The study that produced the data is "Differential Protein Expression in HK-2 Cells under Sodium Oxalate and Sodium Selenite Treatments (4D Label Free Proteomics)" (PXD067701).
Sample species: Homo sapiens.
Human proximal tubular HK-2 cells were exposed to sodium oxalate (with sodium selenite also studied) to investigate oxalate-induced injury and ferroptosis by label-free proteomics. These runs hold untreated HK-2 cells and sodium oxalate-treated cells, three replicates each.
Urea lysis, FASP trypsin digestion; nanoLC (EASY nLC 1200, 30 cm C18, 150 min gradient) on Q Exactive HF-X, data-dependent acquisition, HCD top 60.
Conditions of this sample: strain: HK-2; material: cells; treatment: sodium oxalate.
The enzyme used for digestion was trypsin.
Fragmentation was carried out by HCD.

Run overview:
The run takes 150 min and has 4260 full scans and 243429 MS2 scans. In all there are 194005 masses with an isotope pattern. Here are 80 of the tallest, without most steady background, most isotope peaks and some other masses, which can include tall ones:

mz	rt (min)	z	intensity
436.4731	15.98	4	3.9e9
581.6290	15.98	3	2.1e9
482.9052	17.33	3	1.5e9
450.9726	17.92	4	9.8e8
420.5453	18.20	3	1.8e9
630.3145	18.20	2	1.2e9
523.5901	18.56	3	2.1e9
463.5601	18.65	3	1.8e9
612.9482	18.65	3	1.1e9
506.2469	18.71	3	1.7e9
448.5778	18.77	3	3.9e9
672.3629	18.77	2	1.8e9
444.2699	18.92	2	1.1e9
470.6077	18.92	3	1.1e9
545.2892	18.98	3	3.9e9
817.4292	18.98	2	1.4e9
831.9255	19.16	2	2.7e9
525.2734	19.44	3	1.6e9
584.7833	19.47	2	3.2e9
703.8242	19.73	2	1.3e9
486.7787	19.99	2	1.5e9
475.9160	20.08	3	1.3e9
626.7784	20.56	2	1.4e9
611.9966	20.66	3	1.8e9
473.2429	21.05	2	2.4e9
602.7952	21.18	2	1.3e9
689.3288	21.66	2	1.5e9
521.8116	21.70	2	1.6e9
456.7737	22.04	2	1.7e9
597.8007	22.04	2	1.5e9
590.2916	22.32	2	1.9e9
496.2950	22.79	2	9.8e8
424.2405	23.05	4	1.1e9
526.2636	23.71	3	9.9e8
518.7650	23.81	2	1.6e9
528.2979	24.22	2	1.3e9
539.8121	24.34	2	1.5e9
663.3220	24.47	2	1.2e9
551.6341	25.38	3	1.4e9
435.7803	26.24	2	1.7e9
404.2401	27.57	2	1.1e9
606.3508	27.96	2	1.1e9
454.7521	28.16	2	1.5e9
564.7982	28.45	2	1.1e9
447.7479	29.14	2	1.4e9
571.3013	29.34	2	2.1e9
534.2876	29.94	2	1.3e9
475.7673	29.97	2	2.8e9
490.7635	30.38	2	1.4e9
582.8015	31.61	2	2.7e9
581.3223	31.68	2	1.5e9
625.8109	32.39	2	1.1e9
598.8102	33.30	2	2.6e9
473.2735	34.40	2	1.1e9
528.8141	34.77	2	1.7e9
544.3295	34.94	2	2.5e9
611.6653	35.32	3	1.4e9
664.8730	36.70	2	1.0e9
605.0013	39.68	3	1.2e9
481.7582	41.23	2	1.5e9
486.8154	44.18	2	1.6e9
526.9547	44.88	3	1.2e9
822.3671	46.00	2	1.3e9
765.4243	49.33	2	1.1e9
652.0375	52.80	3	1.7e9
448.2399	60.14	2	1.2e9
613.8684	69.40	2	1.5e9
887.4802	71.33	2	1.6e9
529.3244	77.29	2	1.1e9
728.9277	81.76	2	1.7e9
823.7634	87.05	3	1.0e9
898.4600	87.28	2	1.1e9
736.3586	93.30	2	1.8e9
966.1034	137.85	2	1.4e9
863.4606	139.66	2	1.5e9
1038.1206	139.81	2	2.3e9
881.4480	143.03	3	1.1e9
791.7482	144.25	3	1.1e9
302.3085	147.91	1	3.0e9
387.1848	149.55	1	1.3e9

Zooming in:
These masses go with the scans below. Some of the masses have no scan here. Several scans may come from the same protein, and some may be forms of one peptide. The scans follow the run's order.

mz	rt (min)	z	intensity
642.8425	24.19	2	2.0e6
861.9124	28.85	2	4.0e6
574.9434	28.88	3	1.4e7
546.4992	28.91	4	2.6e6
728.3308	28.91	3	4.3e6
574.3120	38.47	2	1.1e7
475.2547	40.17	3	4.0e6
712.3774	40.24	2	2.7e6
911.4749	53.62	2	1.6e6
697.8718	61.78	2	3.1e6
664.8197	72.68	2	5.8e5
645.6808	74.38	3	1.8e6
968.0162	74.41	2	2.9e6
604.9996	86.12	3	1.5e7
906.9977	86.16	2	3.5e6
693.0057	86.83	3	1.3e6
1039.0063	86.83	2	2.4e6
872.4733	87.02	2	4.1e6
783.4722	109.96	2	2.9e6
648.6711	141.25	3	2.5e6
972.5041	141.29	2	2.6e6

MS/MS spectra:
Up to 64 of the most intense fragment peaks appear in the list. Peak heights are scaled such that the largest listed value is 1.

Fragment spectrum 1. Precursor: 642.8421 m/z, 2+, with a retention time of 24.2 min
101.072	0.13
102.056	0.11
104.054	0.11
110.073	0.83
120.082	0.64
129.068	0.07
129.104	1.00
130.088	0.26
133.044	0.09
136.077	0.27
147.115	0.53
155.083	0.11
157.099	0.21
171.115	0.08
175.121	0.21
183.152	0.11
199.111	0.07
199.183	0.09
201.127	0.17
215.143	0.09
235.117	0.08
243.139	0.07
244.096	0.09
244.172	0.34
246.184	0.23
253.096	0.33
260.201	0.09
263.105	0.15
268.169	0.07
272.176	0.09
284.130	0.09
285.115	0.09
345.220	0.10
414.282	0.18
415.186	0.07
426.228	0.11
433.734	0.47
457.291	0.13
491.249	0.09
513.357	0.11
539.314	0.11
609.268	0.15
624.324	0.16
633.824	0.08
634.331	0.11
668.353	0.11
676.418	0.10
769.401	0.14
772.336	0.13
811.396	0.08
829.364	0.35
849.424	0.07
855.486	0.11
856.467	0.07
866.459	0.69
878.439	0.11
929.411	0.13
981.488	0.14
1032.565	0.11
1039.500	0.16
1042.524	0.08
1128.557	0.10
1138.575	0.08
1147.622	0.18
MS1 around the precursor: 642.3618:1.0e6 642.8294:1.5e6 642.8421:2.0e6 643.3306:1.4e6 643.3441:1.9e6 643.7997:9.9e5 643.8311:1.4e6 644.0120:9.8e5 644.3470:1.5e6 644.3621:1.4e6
Possible sequences:
* HDENLYGPIVK (0.99)
Source protein: Protein O-glucosyltransferase 2 (POGLUT2, Q6UW63)
Matched peaks:
147.115  y1
246.184  y2
676.418  y6
1032.565  y9
1147.622  y10
253.096  b2
609.268  b5
772.336  b6
829.364  b7
415.186  b7 2+
1039.500  b9
1138.575  b10
129.104  y1-H2O
130.088  y1-NH3
633.824  p-H2O 2+
634.331  p-NH3 2+
268.169  int. GPI
102.056  imm(E)
110.073  imm(H)
136.077  imm(Y)

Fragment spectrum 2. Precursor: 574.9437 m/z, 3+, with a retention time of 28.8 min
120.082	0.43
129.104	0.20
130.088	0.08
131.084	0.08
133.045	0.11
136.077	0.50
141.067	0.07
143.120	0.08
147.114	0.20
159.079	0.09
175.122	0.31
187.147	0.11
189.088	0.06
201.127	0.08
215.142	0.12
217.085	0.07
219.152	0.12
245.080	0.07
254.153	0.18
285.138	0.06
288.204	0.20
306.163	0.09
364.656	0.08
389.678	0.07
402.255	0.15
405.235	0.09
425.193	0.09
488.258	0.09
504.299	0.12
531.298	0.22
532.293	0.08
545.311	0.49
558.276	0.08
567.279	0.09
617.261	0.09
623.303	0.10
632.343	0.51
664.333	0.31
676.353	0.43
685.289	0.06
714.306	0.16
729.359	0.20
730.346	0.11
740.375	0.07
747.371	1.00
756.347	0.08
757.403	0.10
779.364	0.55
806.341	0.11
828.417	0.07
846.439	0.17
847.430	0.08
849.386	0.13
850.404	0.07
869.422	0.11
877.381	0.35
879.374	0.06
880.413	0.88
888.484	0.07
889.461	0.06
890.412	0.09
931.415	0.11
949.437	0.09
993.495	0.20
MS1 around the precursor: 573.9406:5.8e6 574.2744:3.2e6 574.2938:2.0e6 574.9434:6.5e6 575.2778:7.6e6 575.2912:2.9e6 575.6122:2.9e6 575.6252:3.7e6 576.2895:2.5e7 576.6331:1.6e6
Possible sequences:
* YPHFTC[+57.0215]AVDTENIR (0.99)
Source protein: Guanine nucleotide-binding protein G(s) subunit alpha isoforms short (GNAS, P63092) (or a close relative)
Matched peaks:
175.122  y1
288.204  y2
402.255  y3
531.298  y4
632.343  y5
747.371  y6
846.439  y7
806.341  b6
877.381  b7
729.359  y6-H2O
730.346  y6-NH3
828.417  y7-H2O
849.386  a7
120.082  imm(F)
133.045  imm(C(cam))
136.077  imm(Y)

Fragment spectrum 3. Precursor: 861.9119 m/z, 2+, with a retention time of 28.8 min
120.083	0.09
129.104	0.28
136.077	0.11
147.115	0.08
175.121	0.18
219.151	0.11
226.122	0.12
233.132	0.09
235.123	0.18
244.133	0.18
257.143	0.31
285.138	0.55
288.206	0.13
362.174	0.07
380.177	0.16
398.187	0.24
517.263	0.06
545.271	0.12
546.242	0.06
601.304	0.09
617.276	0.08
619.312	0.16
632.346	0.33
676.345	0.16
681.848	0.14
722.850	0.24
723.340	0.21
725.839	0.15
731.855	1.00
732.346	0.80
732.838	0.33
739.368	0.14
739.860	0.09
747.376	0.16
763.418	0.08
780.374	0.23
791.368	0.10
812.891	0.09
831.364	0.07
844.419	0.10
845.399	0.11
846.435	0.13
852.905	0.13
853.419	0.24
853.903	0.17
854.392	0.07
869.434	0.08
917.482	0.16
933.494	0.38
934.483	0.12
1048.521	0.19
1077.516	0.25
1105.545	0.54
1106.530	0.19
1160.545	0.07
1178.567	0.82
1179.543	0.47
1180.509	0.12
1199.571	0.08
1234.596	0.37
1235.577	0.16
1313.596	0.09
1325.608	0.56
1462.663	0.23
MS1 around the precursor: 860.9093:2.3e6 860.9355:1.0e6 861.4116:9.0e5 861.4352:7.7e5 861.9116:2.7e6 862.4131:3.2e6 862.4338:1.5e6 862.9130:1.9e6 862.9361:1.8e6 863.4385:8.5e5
The same neutral mass as scan 2, in a different charge state and at about the same time. Shared peaks include that scan's y1, y2, y5, y6 and y7.
Possible sequences:
* YPHFTC[+57.0215]AVDTENIR (0.99)
Source protein: Guanine nucleotide-binding protein G(s) subunit alpha isoforms short (GNAS, P63092) (or a close relative)
Matched peaks:
175.121  y1
288.206  y2
632.346  y5
747.376  y6
846.435  y7
917.482  y8
1077.516  y9
1178.567  y10
1325.608  y11
1462.663  y12
731.855  y12 2+
780.374  y13 2+
398.187  b3
546.242  b9 2+
1160.545  y10-H2O
722.850  y12-H2O 2+
723.340  y12-NH3 2+
380.177  b3-H2O
233.132  a2
852.905  p-H2O 2+
235.123  int. PH
257.143  int. HF-CO
285.138  int. HF
120.083  imm(F)
136.077  imm(Y)

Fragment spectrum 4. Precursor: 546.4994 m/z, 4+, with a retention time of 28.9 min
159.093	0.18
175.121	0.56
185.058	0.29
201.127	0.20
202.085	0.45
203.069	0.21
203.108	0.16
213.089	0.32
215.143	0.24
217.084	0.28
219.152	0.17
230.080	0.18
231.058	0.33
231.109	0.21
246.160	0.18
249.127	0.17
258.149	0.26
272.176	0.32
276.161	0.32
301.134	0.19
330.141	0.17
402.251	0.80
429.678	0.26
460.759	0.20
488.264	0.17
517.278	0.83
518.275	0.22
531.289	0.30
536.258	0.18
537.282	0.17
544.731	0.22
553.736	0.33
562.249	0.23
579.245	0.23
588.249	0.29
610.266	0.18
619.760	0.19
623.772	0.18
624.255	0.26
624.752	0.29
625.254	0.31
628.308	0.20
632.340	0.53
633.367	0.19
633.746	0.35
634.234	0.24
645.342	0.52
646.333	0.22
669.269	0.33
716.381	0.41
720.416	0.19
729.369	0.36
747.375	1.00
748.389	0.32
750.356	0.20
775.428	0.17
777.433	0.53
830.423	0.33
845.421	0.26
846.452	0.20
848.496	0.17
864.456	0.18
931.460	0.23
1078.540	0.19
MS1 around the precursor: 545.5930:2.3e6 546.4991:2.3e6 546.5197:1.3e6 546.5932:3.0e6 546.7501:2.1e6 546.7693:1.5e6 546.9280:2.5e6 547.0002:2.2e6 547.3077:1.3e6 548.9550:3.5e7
Against scan 2, this peptide measures about 460.16 Da heavier. The two peak together, so the shorter may have broken off the longer in the ion source. Shared peaks include that scan's y1, y3, y4, y5, y6 and y7.
Possible sequences:
* HYC[+57.0215]YPHFTC[+57.0215]AVDTENIR (0.99)
Source protein: Guanine nucleotide-binding protein G(s) subunit alpha isoforms short (GNAS, P63092) (or a close relative)
Matched peaks:
175.121  y1
402.251  y3
531.289  y4
632.340  y5
747.375  y6
846.452  y7
301.134  b2
429.678  b6 2+
553.736  b8 2+
633.746  b9 2+
669.269  b10 2+
729.369  y6-H2O
544.731  b8-H2O 2+
624.752  b9-H2O 2+
625.254  b9-H2O 2+ iso1

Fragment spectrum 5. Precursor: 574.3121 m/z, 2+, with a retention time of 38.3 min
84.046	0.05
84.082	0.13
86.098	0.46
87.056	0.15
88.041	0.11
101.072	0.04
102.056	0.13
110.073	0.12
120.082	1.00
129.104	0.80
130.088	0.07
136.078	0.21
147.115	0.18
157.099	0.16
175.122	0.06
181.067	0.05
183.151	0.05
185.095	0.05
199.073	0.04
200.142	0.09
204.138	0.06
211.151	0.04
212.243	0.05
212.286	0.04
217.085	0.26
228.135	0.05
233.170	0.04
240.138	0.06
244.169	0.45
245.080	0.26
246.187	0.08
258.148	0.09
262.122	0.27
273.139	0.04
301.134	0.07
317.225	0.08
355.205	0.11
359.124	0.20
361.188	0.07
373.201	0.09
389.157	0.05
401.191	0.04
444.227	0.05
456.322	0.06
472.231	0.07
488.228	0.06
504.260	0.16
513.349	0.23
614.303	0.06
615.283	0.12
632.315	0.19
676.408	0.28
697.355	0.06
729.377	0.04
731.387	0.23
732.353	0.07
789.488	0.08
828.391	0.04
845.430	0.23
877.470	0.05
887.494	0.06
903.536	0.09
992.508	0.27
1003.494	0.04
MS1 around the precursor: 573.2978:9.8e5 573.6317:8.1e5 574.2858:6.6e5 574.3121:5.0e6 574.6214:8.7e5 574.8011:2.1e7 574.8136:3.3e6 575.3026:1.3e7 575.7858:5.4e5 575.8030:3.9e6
Compared with scan 1, the neutral mass is about 137.06 Da lighter. Recurring here: scan 1's y1, y2 and y6.
Possible sequences:
* DENLYGPIVK (0.99)
Source protein: Protein O-glucosyltransferase 2 (POGLUT2, Q6UW63)
Matched peaks:
147.115  y1
246.187  y2
456.322  y4
513.349  y5
676.408  y6
789.488  y7
903.536  y8
245.080  b2
359.124  b3
129.104  y1-H2O
130.088  y1-NH3
88.041  a1
217.085  a2
84.046  imm(E-H2O)
84.082  imm(K-NH3)
86.098  imm(L/I)
87.056  imm(N)
102.056  imm(E)
136.078  imm(Y)

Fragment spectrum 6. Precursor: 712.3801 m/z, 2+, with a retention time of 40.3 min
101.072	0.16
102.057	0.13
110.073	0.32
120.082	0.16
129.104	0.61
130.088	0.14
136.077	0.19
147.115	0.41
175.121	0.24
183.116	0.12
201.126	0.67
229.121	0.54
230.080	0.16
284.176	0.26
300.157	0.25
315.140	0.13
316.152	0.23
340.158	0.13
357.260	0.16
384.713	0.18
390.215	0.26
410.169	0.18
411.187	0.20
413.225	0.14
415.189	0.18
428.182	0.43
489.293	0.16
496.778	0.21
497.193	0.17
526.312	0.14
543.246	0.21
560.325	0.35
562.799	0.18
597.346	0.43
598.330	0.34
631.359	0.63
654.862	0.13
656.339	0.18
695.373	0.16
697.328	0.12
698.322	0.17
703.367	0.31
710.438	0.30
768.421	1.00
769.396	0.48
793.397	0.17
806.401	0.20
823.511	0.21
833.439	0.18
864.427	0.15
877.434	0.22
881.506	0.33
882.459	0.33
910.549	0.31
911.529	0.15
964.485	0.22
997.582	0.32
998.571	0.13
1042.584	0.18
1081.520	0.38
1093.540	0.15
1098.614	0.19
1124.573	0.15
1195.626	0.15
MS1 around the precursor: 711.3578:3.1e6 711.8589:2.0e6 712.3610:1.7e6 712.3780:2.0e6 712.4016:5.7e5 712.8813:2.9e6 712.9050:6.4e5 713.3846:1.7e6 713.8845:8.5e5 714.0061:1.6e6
Possible sequences:
* DLADQLHAAVGASR (0.99)
Source protein: Electron transfer flavoprotein subunit alpha, mitochondrial (ETFA, P13804)
Matched peaks:
175.121  y1
390.215  y4
560.325  y6
631.359  y7
768.421  y8
384.713  y8 2+
881.506  y9
562.799  y11 2+
1195.626  y12
654.862  y13 2+
229.121  b2
300.157  b3
415.189  b4
543.246  b5
656.339  b6
793.397  b7
864.427  b8
496.778  y10-NH3 2+
201.126  a2
703.367  p-H2O 2+
101.072  imm(Q)
110.073  imm(H)

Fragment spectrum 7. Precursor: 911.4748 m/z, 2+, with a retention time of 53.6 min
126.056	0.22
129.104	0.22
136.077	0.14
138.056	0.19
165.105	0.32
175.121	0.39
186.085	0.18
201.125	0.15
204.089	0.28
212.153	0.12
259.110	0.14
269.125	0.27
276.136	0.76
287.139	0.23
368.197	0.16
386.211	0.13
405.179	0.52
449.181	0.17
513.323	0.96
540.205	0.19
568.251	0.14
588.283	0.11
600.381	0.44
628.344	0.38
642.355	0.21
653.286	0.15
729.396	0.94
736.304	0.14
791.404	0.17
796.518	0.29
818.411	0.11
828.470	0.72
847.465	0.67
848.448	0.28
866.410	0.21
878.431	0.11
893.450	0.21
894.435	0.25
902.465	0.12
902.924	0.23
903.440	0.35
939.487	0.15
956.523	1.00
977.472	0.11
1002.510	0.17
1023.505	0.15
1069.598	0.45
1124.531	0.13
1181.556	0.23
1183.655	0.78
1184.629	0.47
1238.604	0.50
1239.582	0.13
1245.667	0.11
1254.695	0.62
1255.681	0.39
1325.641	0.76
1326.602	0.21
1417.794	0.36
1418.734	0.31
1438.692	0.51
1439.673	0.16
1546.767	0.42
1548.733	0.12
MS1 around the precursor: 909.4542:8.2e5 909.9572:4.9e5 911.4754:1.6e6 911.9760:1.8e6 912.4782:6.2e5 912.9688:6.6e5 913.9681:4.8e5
Possible sequences:
* FQEYANLQVSEPQIR (0.99)
Source protein: Protein O-glucosyltransferase 2 (POGLUT2, Q6UW63)
Matched peaks:
175.121  y1
513.323  y4
642.355  y5
729.396  y6
828.470  y7
956.523  y8
1069.598  y9
1183.655  y10
1254.695  y11
1546.767  y13
276.136  b2
405.179  b3
568.251  b4
866.410  b7
939.487  y8-NH3
259.110  b2-NH3
736.304  b6-NH3
902.465  p-H2O 2+
136.077  imm(Y)

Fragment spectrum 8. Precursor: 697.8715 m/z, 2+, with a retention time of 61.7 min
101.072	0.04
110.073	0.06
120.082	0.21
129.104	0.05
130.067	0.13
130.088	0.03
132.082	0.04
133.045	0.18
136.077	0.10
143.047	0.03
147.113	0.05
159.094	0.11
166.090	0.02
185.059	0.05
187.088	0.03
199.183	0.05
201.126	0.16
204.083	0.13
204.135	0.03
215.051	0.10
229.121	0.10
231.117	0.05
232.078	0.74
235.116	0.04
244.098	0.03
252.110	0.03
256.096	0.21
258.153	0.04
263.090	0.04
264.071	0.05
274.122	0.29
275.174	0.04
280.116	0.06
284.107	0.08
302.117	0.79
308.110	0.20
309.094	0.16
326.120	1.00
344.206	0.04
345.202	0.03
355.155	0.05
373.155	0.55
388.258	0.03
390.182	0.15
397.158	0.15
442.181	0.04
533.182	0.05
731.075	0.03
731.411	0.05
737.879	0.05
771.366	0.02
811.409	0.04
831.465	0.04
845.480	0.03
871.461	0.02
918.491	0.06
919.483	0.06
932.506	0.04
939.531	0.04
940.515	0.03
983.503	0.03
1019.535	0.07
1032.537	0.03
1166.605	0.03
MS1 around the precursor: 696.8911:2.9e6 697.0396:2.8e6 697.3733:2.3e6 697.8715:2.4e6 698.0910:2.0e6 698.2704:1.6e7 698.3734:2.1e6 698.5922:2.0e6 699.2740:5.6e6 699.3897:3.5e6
Possible sequences:
* LDFM[+15.9949]GWLGAIQK (0.85)
* LDFMGW[+15.9949]LGAIQK (0.05)
The fragments leave the site open.
Source protein: Arf-GAP with Rho-GAP domain, ANK repeat and PH domain-containing protein 1 (ARAP1, Q96P48)
Matched peaks for the first candidate:
147.113  y1
275.174  y2
388.258  y3
1019.535  y9
1166.605  y10
229.121  b2
129.104  y1-H2O
130.088  y1-NH3
201.126  a2
101.072  imm(Q)
120.082  imm(F)
159.094  imm(W)

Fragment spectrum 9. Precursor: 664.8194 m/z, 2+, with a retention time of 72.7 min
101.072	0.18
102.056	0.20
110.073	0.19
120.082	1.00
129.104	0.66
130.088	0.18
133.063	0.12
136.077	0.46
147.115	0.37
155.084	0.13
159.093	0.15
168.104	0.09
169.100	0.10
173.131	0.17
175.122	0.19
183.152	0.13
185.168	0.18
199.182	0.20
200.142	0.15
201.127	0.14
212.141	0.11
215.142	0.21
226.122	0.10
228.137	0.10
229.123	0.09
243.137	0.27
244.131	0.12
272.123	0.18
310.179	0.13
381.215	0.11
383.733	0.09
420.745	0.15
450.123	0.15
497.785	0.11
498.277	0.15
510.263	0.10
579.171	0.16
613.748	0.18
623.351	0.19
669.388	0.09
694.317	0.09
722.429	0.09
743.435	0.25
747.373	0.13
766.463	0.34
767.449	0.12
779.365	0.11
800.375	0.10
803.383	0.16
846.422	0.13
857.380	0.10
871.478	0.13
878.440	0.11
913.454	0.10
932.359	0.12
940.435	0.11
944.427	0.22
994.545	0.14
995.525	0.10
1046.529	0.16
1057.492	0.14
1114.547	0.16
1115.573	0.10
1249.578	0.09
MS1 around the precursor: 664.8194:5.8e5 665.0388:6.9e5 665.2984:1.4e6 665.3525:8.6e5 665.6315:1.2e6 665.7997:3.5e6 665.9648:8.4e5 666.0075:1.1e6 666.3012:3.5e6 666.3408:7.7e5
Possible sequences:
* DGVLSYFENER (0.80)
* anything else (0.20)
Source protein: Arf-GAP with Rho-GAP domain, ANK repeat and PH domain-containing protein 1 (ARAP1, Q96P48), if the peptide is right
Matched peaks:
175.122  y1
694.317  y5
857.380  y6
944.427  y7
1057.492  y8
272.123  b3
244.131  a3
102.056  imm(E)
120.082  imm(F)
136.077  imm(Y)

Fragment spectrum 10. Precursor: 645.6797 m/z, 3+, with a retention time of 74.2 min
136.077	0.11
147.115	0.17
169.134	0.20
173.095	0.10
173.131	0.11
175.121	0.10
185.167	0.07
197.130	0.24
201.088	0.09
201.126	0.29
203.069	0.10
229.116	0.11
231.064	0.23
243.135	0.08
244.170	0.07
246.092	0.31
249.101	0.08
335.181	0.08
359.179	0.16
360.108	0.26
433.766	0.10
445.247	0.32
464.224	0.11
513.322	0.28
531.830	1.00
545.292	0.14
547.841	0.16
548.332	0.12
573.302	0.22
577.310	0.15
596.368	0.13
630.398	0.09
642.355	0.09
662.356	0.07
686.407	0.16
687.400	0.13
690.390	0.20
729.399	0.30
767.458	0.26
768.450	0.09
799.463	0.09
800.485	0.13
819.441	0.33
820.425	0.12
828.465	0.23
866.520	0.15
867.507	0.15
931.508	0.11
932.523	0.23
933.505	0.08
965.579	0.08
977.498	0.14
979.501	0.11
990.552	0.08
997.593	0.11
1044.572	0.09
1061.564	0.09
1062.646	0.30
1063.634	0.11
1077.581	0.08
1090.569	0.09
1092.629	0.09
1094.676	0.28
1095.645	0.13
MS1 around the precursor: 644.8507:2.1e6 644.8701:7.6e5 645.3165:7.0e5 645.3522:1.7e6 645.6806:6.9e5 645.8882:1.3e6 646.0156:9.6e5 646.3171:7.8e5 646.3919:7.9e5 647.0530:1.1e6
Relative to scan 7, the neutral mass is about 113.08 Da heavier. Recurring here: that scan's y1, y4, y5, y6 and y7. Moved by the same mass: that scan's b7 to 979.501 (b8 here).
Possible sequences:
* LFQEYANLQVSEPQIR (0.90)
Source protein: Protein O-glucosyltransferase 2 (POGLUT2, Q6UW63)
Matched peaks:
175.121  y1
513.322  y4
642.355  y5
729.399  y6
828.465  y7
979.501  b8
136.077  imm(Y)

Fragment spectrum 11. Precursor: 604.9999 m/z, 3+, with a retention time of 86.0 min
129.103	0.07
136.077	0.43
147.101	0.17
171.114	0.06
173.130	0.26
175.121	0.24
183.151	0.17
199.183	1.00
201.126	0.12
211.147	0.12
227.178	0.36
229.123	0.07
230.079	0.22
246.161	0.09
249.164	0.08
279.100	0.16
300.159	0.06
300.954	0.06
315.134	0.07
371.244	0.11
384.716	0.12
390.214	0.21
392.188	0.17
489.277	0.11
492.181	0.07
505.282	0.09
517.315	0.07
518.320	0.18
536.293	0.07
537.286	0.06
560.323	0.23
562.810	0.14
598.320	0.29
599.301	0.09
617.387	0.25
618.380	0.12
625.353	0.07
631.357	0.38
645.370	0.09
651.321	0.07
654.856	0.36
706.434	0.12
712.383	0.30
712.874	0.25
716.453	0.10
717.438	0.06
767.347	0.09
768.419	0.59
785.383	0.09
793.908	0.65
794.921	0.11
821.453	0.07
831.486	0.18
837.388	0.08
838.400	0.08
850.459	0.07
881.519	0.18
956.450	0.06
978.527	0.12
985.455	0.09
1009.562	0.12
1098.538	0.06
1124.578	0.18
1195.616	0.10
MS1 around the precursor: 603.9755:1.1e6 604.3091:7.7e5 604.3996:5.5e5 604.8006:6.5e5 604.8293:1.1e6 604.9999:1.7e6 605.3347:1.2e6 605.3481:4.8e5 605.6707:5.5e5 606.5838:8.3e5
Relative to scan 6, the neutral mass is about 389.23 Da heavier. Shared peaks include scan 6's y6, y7, y8, y8 2+, y9, y11 2+, y12 and y13 2+.
Possible sequences:
* LLYDLADQLHAAVGASR (0.99)
Source protein: Electron transfer flavoprotein subunit alpha, mitochondrial (ETFA, P13804)
Matched peaks:
175.121  y1
390.214  y4
489.277  y5
560.323  y6
631.357  y7
768.419  y8
384.716  y8 2+
881.519  y9
1009.562  y10
505.282  y10 2+
1124.578  y11
562.810  y11 2+
1195.616  y12
598.320  y12 2+
654.856  y13 2+
793.908  y15 2+
850.459  y16 2+
227.178  b2
712.383  b13 2+
785.383  y15-NH3 2+
199.183  a2
171.114  int. AV
279.100  int. YD
300.159  int. DLA
315.134  int. ADQ
392.188  int. LYD
136.077  imm(Y)

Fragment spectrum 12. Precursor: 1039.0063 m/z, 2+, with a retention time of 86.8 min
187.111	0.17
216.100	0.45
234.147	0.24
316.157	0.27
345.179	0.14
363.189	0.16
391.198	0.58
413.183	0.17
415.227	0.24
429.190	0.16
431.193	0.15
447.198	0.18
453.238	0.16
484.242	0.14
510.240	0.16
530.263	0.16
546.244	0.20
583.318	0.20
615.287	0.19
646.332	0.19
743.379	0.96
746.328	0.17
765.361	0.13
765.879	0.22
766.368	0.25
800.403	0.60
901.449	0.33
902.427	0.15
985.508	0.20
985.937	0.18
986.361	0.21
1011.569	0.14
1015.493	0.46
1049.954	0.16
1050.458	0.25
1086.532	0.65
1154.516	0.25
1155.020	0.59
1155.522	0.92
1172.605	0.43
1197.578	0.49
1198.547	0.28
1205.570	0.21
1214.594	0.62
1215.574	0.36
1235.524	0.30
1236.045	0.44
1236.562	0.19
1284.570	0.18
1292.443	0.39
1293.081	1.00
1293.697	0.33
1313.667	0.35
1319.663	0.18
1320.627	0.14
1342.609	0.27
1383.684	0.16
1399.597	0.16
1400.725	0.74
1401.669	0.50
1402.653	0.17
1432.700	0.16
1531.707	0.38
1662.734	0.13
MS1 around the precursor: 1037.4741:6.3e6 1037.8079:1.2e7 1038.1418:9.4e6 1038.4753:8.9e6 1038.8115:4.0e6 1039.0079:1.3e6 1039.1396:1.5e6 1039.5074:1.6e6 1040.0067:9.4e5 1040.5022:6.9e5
Possible sequences:
* VSLDMMSVQANTGPPWESK (0.99)
Source protein: Protein O-glucosyltransferase 2 (POGLUT2, Q6UW63)
Matched peaks:
234.147  y2
363.189  y3
646.332  y5
743.379  y6
800.403  y7
901.449  y8
1015.493  y9
1086.532  y10
1214.594  y11
1313.667  y12
1531.707  y14
766.368  y14 2+
187.111  b2
415.227  b4
345.179  y3-H2O
1197.578  y11-NH3
1383.684  y13-NH3
746.328  b7-H2O
413.183  int. PWE
447.198  int. SLDM
510.240  int. PPWE

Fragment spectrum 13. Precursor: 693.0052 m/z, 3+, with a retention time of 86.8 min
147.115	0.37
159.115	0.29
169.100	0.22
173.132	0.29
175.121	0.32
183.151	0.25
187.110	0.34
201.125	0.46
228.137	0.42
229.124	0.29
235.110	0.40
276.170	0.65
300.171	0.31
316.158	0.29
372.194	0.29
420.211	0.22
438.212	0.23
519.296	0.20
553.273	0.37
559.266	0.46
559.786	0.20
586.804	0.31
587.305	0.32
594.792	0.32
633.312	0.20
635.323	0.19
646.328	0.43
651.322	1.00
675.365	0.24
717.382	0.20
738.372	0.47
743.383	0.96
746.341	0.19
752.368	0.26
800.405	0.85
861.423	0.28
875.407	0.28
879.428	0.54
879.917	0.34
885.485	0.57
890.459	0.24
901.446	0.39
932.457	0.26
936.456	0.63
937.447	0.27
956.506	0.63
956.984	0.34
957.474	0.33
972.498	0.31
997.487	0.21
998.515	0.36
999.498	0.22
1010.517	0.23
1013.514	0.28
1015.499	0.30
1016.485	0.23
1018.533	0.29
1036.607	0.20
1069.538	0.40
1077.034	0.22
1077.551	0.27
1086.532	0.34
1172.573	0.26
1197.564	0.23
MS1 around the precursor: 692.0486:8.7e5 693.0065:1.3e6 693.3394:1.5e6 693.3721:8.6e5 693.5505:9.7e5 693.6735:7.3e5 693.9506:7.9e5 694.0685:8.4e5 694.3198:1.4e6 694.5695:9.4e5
Same neutral mass as scan 12, at another charge and at about the same time. Recurring here: that scan's b2, y5, y6, y7, y8, y9 and y10.
Possible sequences:
* VSLDMMSVQANTGPPWESK (0.90)
Source protein: Protein O-glucosyltransferase 2 (POGLUT2, Q6UW63)
Matched peaks:
147.115  y1
646.328  y5
743.383  y6
372.194  y6 2+
800.405  y7
901.446  y8
1015.499  y9
1086.532  y10
187.110  b2
997.487  y9-H2O
1197.564  y11-NH3
937.447  y17-NH3 2+
169.100  b2-H2O
159.115  a2

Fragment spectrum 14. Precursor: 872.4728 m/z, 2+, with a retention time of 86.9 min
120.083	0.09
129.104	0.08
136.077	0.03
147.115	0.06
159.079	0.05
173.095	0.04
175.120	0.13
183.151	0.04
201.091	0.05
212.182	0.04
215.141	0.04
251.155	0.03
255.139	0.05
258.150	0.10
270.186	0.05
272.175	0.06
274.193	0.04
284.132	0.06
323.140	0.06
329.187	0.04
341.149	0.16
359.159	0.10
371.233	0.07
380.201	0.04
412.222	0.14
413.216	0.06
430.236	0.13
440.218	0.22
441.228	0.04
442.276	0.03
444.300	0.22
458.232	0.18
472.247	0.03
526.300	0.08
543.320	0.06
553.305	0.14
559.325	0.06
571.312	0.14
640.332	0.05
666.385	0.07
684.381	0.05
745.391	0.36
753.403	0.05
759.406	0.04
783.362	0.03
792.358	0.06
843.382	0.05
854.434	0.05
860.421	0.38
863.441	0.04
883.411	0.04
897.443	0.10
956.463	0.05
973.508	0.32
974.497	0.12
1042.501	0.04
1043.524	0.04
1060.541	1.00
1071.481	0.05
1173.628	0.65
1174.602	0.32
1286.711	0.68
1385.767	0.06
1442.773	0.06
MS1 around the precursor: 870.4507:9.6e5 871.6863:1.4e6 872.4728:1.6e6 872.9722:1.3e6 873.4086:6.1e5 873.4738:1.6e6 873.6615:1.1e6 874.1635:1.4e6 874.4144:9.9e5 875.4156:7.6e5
Possible sequences:
* EATGVLLSIDGEDGIVR (0.99)
Source protein: Transcription elongation factor SPT5 (SUPT5H, O00267)
Matched peaks:
175.120  y1
274.193  y2
444.300  y4
559.325  y5
745.391  y7
860.421  y8
973.508  y9
1060.541  y10
1173.628  y11
1286.711  y12
1385.767  y13
1442.773  y14
201.091  b2
359.159  b4
458.232  b5
571.312  b6
843.382  y8-NH3
956.463  y9-NH3
1043.524  y10-NH3
684.381  y13-H2O 2+
284.132  b3-H2O
341.149  b4-H2O
440.218  b5-H2O
553.305  b6-H2O
666.385  b7-H2O
173.095  a2
430.236  a5
543.320  a6
159.079  int. TG
258.150  int. TGV
270.186  int. GVL
329.187  int. ATGV
371.233  int. TGVL

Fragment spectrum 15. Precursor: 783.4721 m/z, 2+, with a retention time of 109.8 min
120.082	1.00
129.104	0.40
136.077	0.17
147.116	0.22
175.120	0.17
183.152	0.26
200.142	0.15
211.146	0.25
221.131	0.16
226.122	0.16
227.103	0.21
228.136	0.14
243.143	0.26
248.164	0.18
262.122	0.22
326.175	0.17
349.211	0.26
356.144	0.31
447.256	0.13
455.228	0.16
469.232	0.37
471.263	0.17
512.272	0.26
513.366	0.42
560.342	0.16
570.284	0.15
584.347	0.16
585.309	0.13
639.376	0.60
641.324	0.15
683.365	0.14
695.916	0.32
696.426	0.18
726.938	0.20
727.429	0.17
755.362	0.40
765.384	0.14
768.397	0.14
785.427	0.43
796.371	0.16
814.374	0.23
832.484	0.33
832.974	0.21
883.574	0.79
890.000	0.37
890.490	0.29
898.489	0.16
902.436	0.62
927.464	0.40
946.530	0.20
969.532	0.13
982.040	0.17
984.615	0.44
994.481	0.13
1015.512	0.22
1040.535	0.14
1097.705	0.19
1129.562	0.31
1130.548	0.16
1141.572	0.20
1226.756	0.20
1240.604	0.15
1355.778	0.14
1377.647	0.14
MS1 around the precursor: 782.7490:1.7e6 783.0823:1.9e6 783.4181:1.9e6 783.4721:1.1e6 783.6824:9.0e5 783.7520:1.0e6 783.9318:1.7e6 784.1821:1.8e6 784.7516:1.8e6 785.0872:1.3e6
Possible sequences:
* LPEELTPLILATQK (0.99)
Source protein: Electron transfer flavoprotein subunit alpha, mitochondrial (ETFA, P13804)
Matched peaks:
147.116  y1
447.256  y4
560.342  y5
883.574  y8
984.615  y9
1097.705  y10
1226.756  y11
1355.778  y12
726.938  y13 2+
211.146  b2
469.232  b4
683.365  b6
129.104  y1-H2O
183.152  a2

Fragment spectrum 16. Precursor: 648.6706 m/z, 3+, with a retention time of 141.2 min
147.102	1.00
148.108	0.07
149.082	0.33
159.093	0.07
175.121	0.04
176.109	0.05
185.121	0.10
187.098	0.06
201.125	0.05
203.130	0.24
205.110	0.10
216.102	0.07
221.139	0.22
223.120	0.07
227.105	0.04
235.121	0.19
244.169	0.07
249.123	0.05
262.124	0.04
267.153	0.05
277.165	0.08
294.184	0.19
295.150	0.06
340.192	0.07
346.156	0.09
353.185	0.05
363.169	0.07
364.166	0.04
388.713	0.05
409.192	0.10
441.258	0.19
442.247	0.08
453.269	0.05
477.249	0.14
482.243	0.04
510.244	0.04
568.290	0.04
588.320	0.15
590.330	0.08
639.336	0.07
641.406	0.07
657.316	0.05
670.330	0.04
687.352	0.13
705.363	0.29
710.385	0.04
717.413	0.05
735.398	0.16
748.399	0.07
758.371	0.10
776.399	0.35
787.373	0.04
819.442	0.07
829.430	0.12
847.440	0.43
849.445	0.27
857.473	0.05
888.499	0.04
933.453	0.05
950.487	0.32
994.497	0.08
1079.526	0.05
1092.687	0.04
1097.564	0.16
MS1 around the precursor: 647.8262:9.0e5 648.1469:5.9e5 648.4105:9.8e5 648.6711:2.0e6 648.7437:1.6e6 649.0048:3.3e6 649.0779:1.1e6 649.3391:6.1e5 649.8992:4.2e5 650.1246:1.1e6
Possible sequences:
* HPELIDAAFTNFFFFK (0.99)
Source protein: Protein O-glucosyltransferase 2 (POGLUT2, Q6UW63)
Matched peaks:
294.184  y2
441.258  y3
588.320  y4
735.398  y5
849.445  y6
950.487  y7
1097.564  y8
235.121  b2
364.166  b3
477.249  b4
590.330  b5
705.363  b6
353.185  b6 2+
776.399  b7
847.440  b8
994.497  b9
933.453  y7-NH3
1079.526  y8-H2O
346.156  b3-H2O
687.352  b6-H2O
829.430  b8-H2O
670.330  b12-NH3 2+
819.442  a8
216.102  int. TN
227.105  int. PE
249.123  int. FT
262.124  int. NF
267.153  int. FF-CO
295.150  int. FF
340.192  int. PEL
363.169  int. FTN
409.192  int. NFF

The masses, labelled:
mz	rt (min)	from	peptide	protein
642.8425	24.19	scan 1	HDENLYGPIVK	POGLUT2
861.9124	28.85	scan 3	YPHFTC[+57.0215]AVDTENIR	GNAS (or a close relative)
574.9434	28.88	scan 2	YPHFTC[+57.0215]AVDTENIR	GNAS (or a close relative)
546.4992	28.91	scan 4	HYC[+57.0215]YPHFTC[+57.0215]AVDTENIR	GNAS (or a close relative)
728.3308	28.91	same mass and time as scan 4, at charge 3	HYC[+57.0215]YPHFTC[+57.0215]AVDTENIR	GNAS (or a close relative)
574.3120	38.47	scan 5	DENLYGPIVK	POGLUT2
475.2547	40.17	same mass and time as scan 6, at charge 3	DLADQLHAAVGASR	ETFA
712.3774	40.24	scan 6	DLADQLHAAVGASR	ETFA
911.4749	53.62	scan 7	FQEYANLQVSEPQIR	POGLUT2
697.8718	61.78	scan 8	LDFM[+15.9949]GWLGAIQK (site uncertain)	ARAP1
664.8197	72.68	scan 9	DGVLSYFENER (uncertain)	ARAP1, if the peptide is right
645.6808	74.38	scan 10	LFQEYANLQVSEPQIR	POGLUT2
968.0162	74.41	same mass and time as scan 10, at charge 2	LFQEYANLQVSEPQIR	POGLUT2
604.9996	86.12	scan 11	LLYDLADQLHAAVGASR	ETFA
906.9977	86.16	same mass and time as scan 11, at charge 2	LLYDLADQLHAAVGASR	ETFA
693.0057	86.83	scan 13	VSLDMMSVQANTGPPWESK	POGLUT2
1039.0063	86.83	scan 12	VSLDMMSVQANTGPPWESK	POGLUT2
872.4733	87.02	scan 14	EATGVLLSIDGEDGIVR	SUPT5H
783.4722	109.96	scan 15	LPEELTPLILATQK	ETFA
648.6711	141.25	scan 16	HPELIDAAFTNFFFFK	POGLUT2
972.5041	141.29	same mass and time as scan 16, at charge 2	HPELIDAAFTNFFFFK	POGLUT2

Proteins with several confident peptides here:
- Scans 1, 5, 7, 10, 12, 13 and 16: 6 peptides of Protein O-glucosyltransferase 2 (POGLUT2, Q6UW63). These scans cover residues 283-301, 326-352 and 459-474 of its 502 residues.
- Scans 2, 3 and 4: 2 peptides of Guanine nucleotide-binding protein G(s) subunit alpha isoforms short (GNAS, P63092). These scans cover residues 357-373 of its 394 residues. Each could also come from a close relative.
- Scans 6, 11 and 15: 3 peptides of Electron transfer flavoprotein subunit alpha, mitochondrial (ETFA, P13804). These scans cover residues 88-101 and 233-249 of its 333 residues.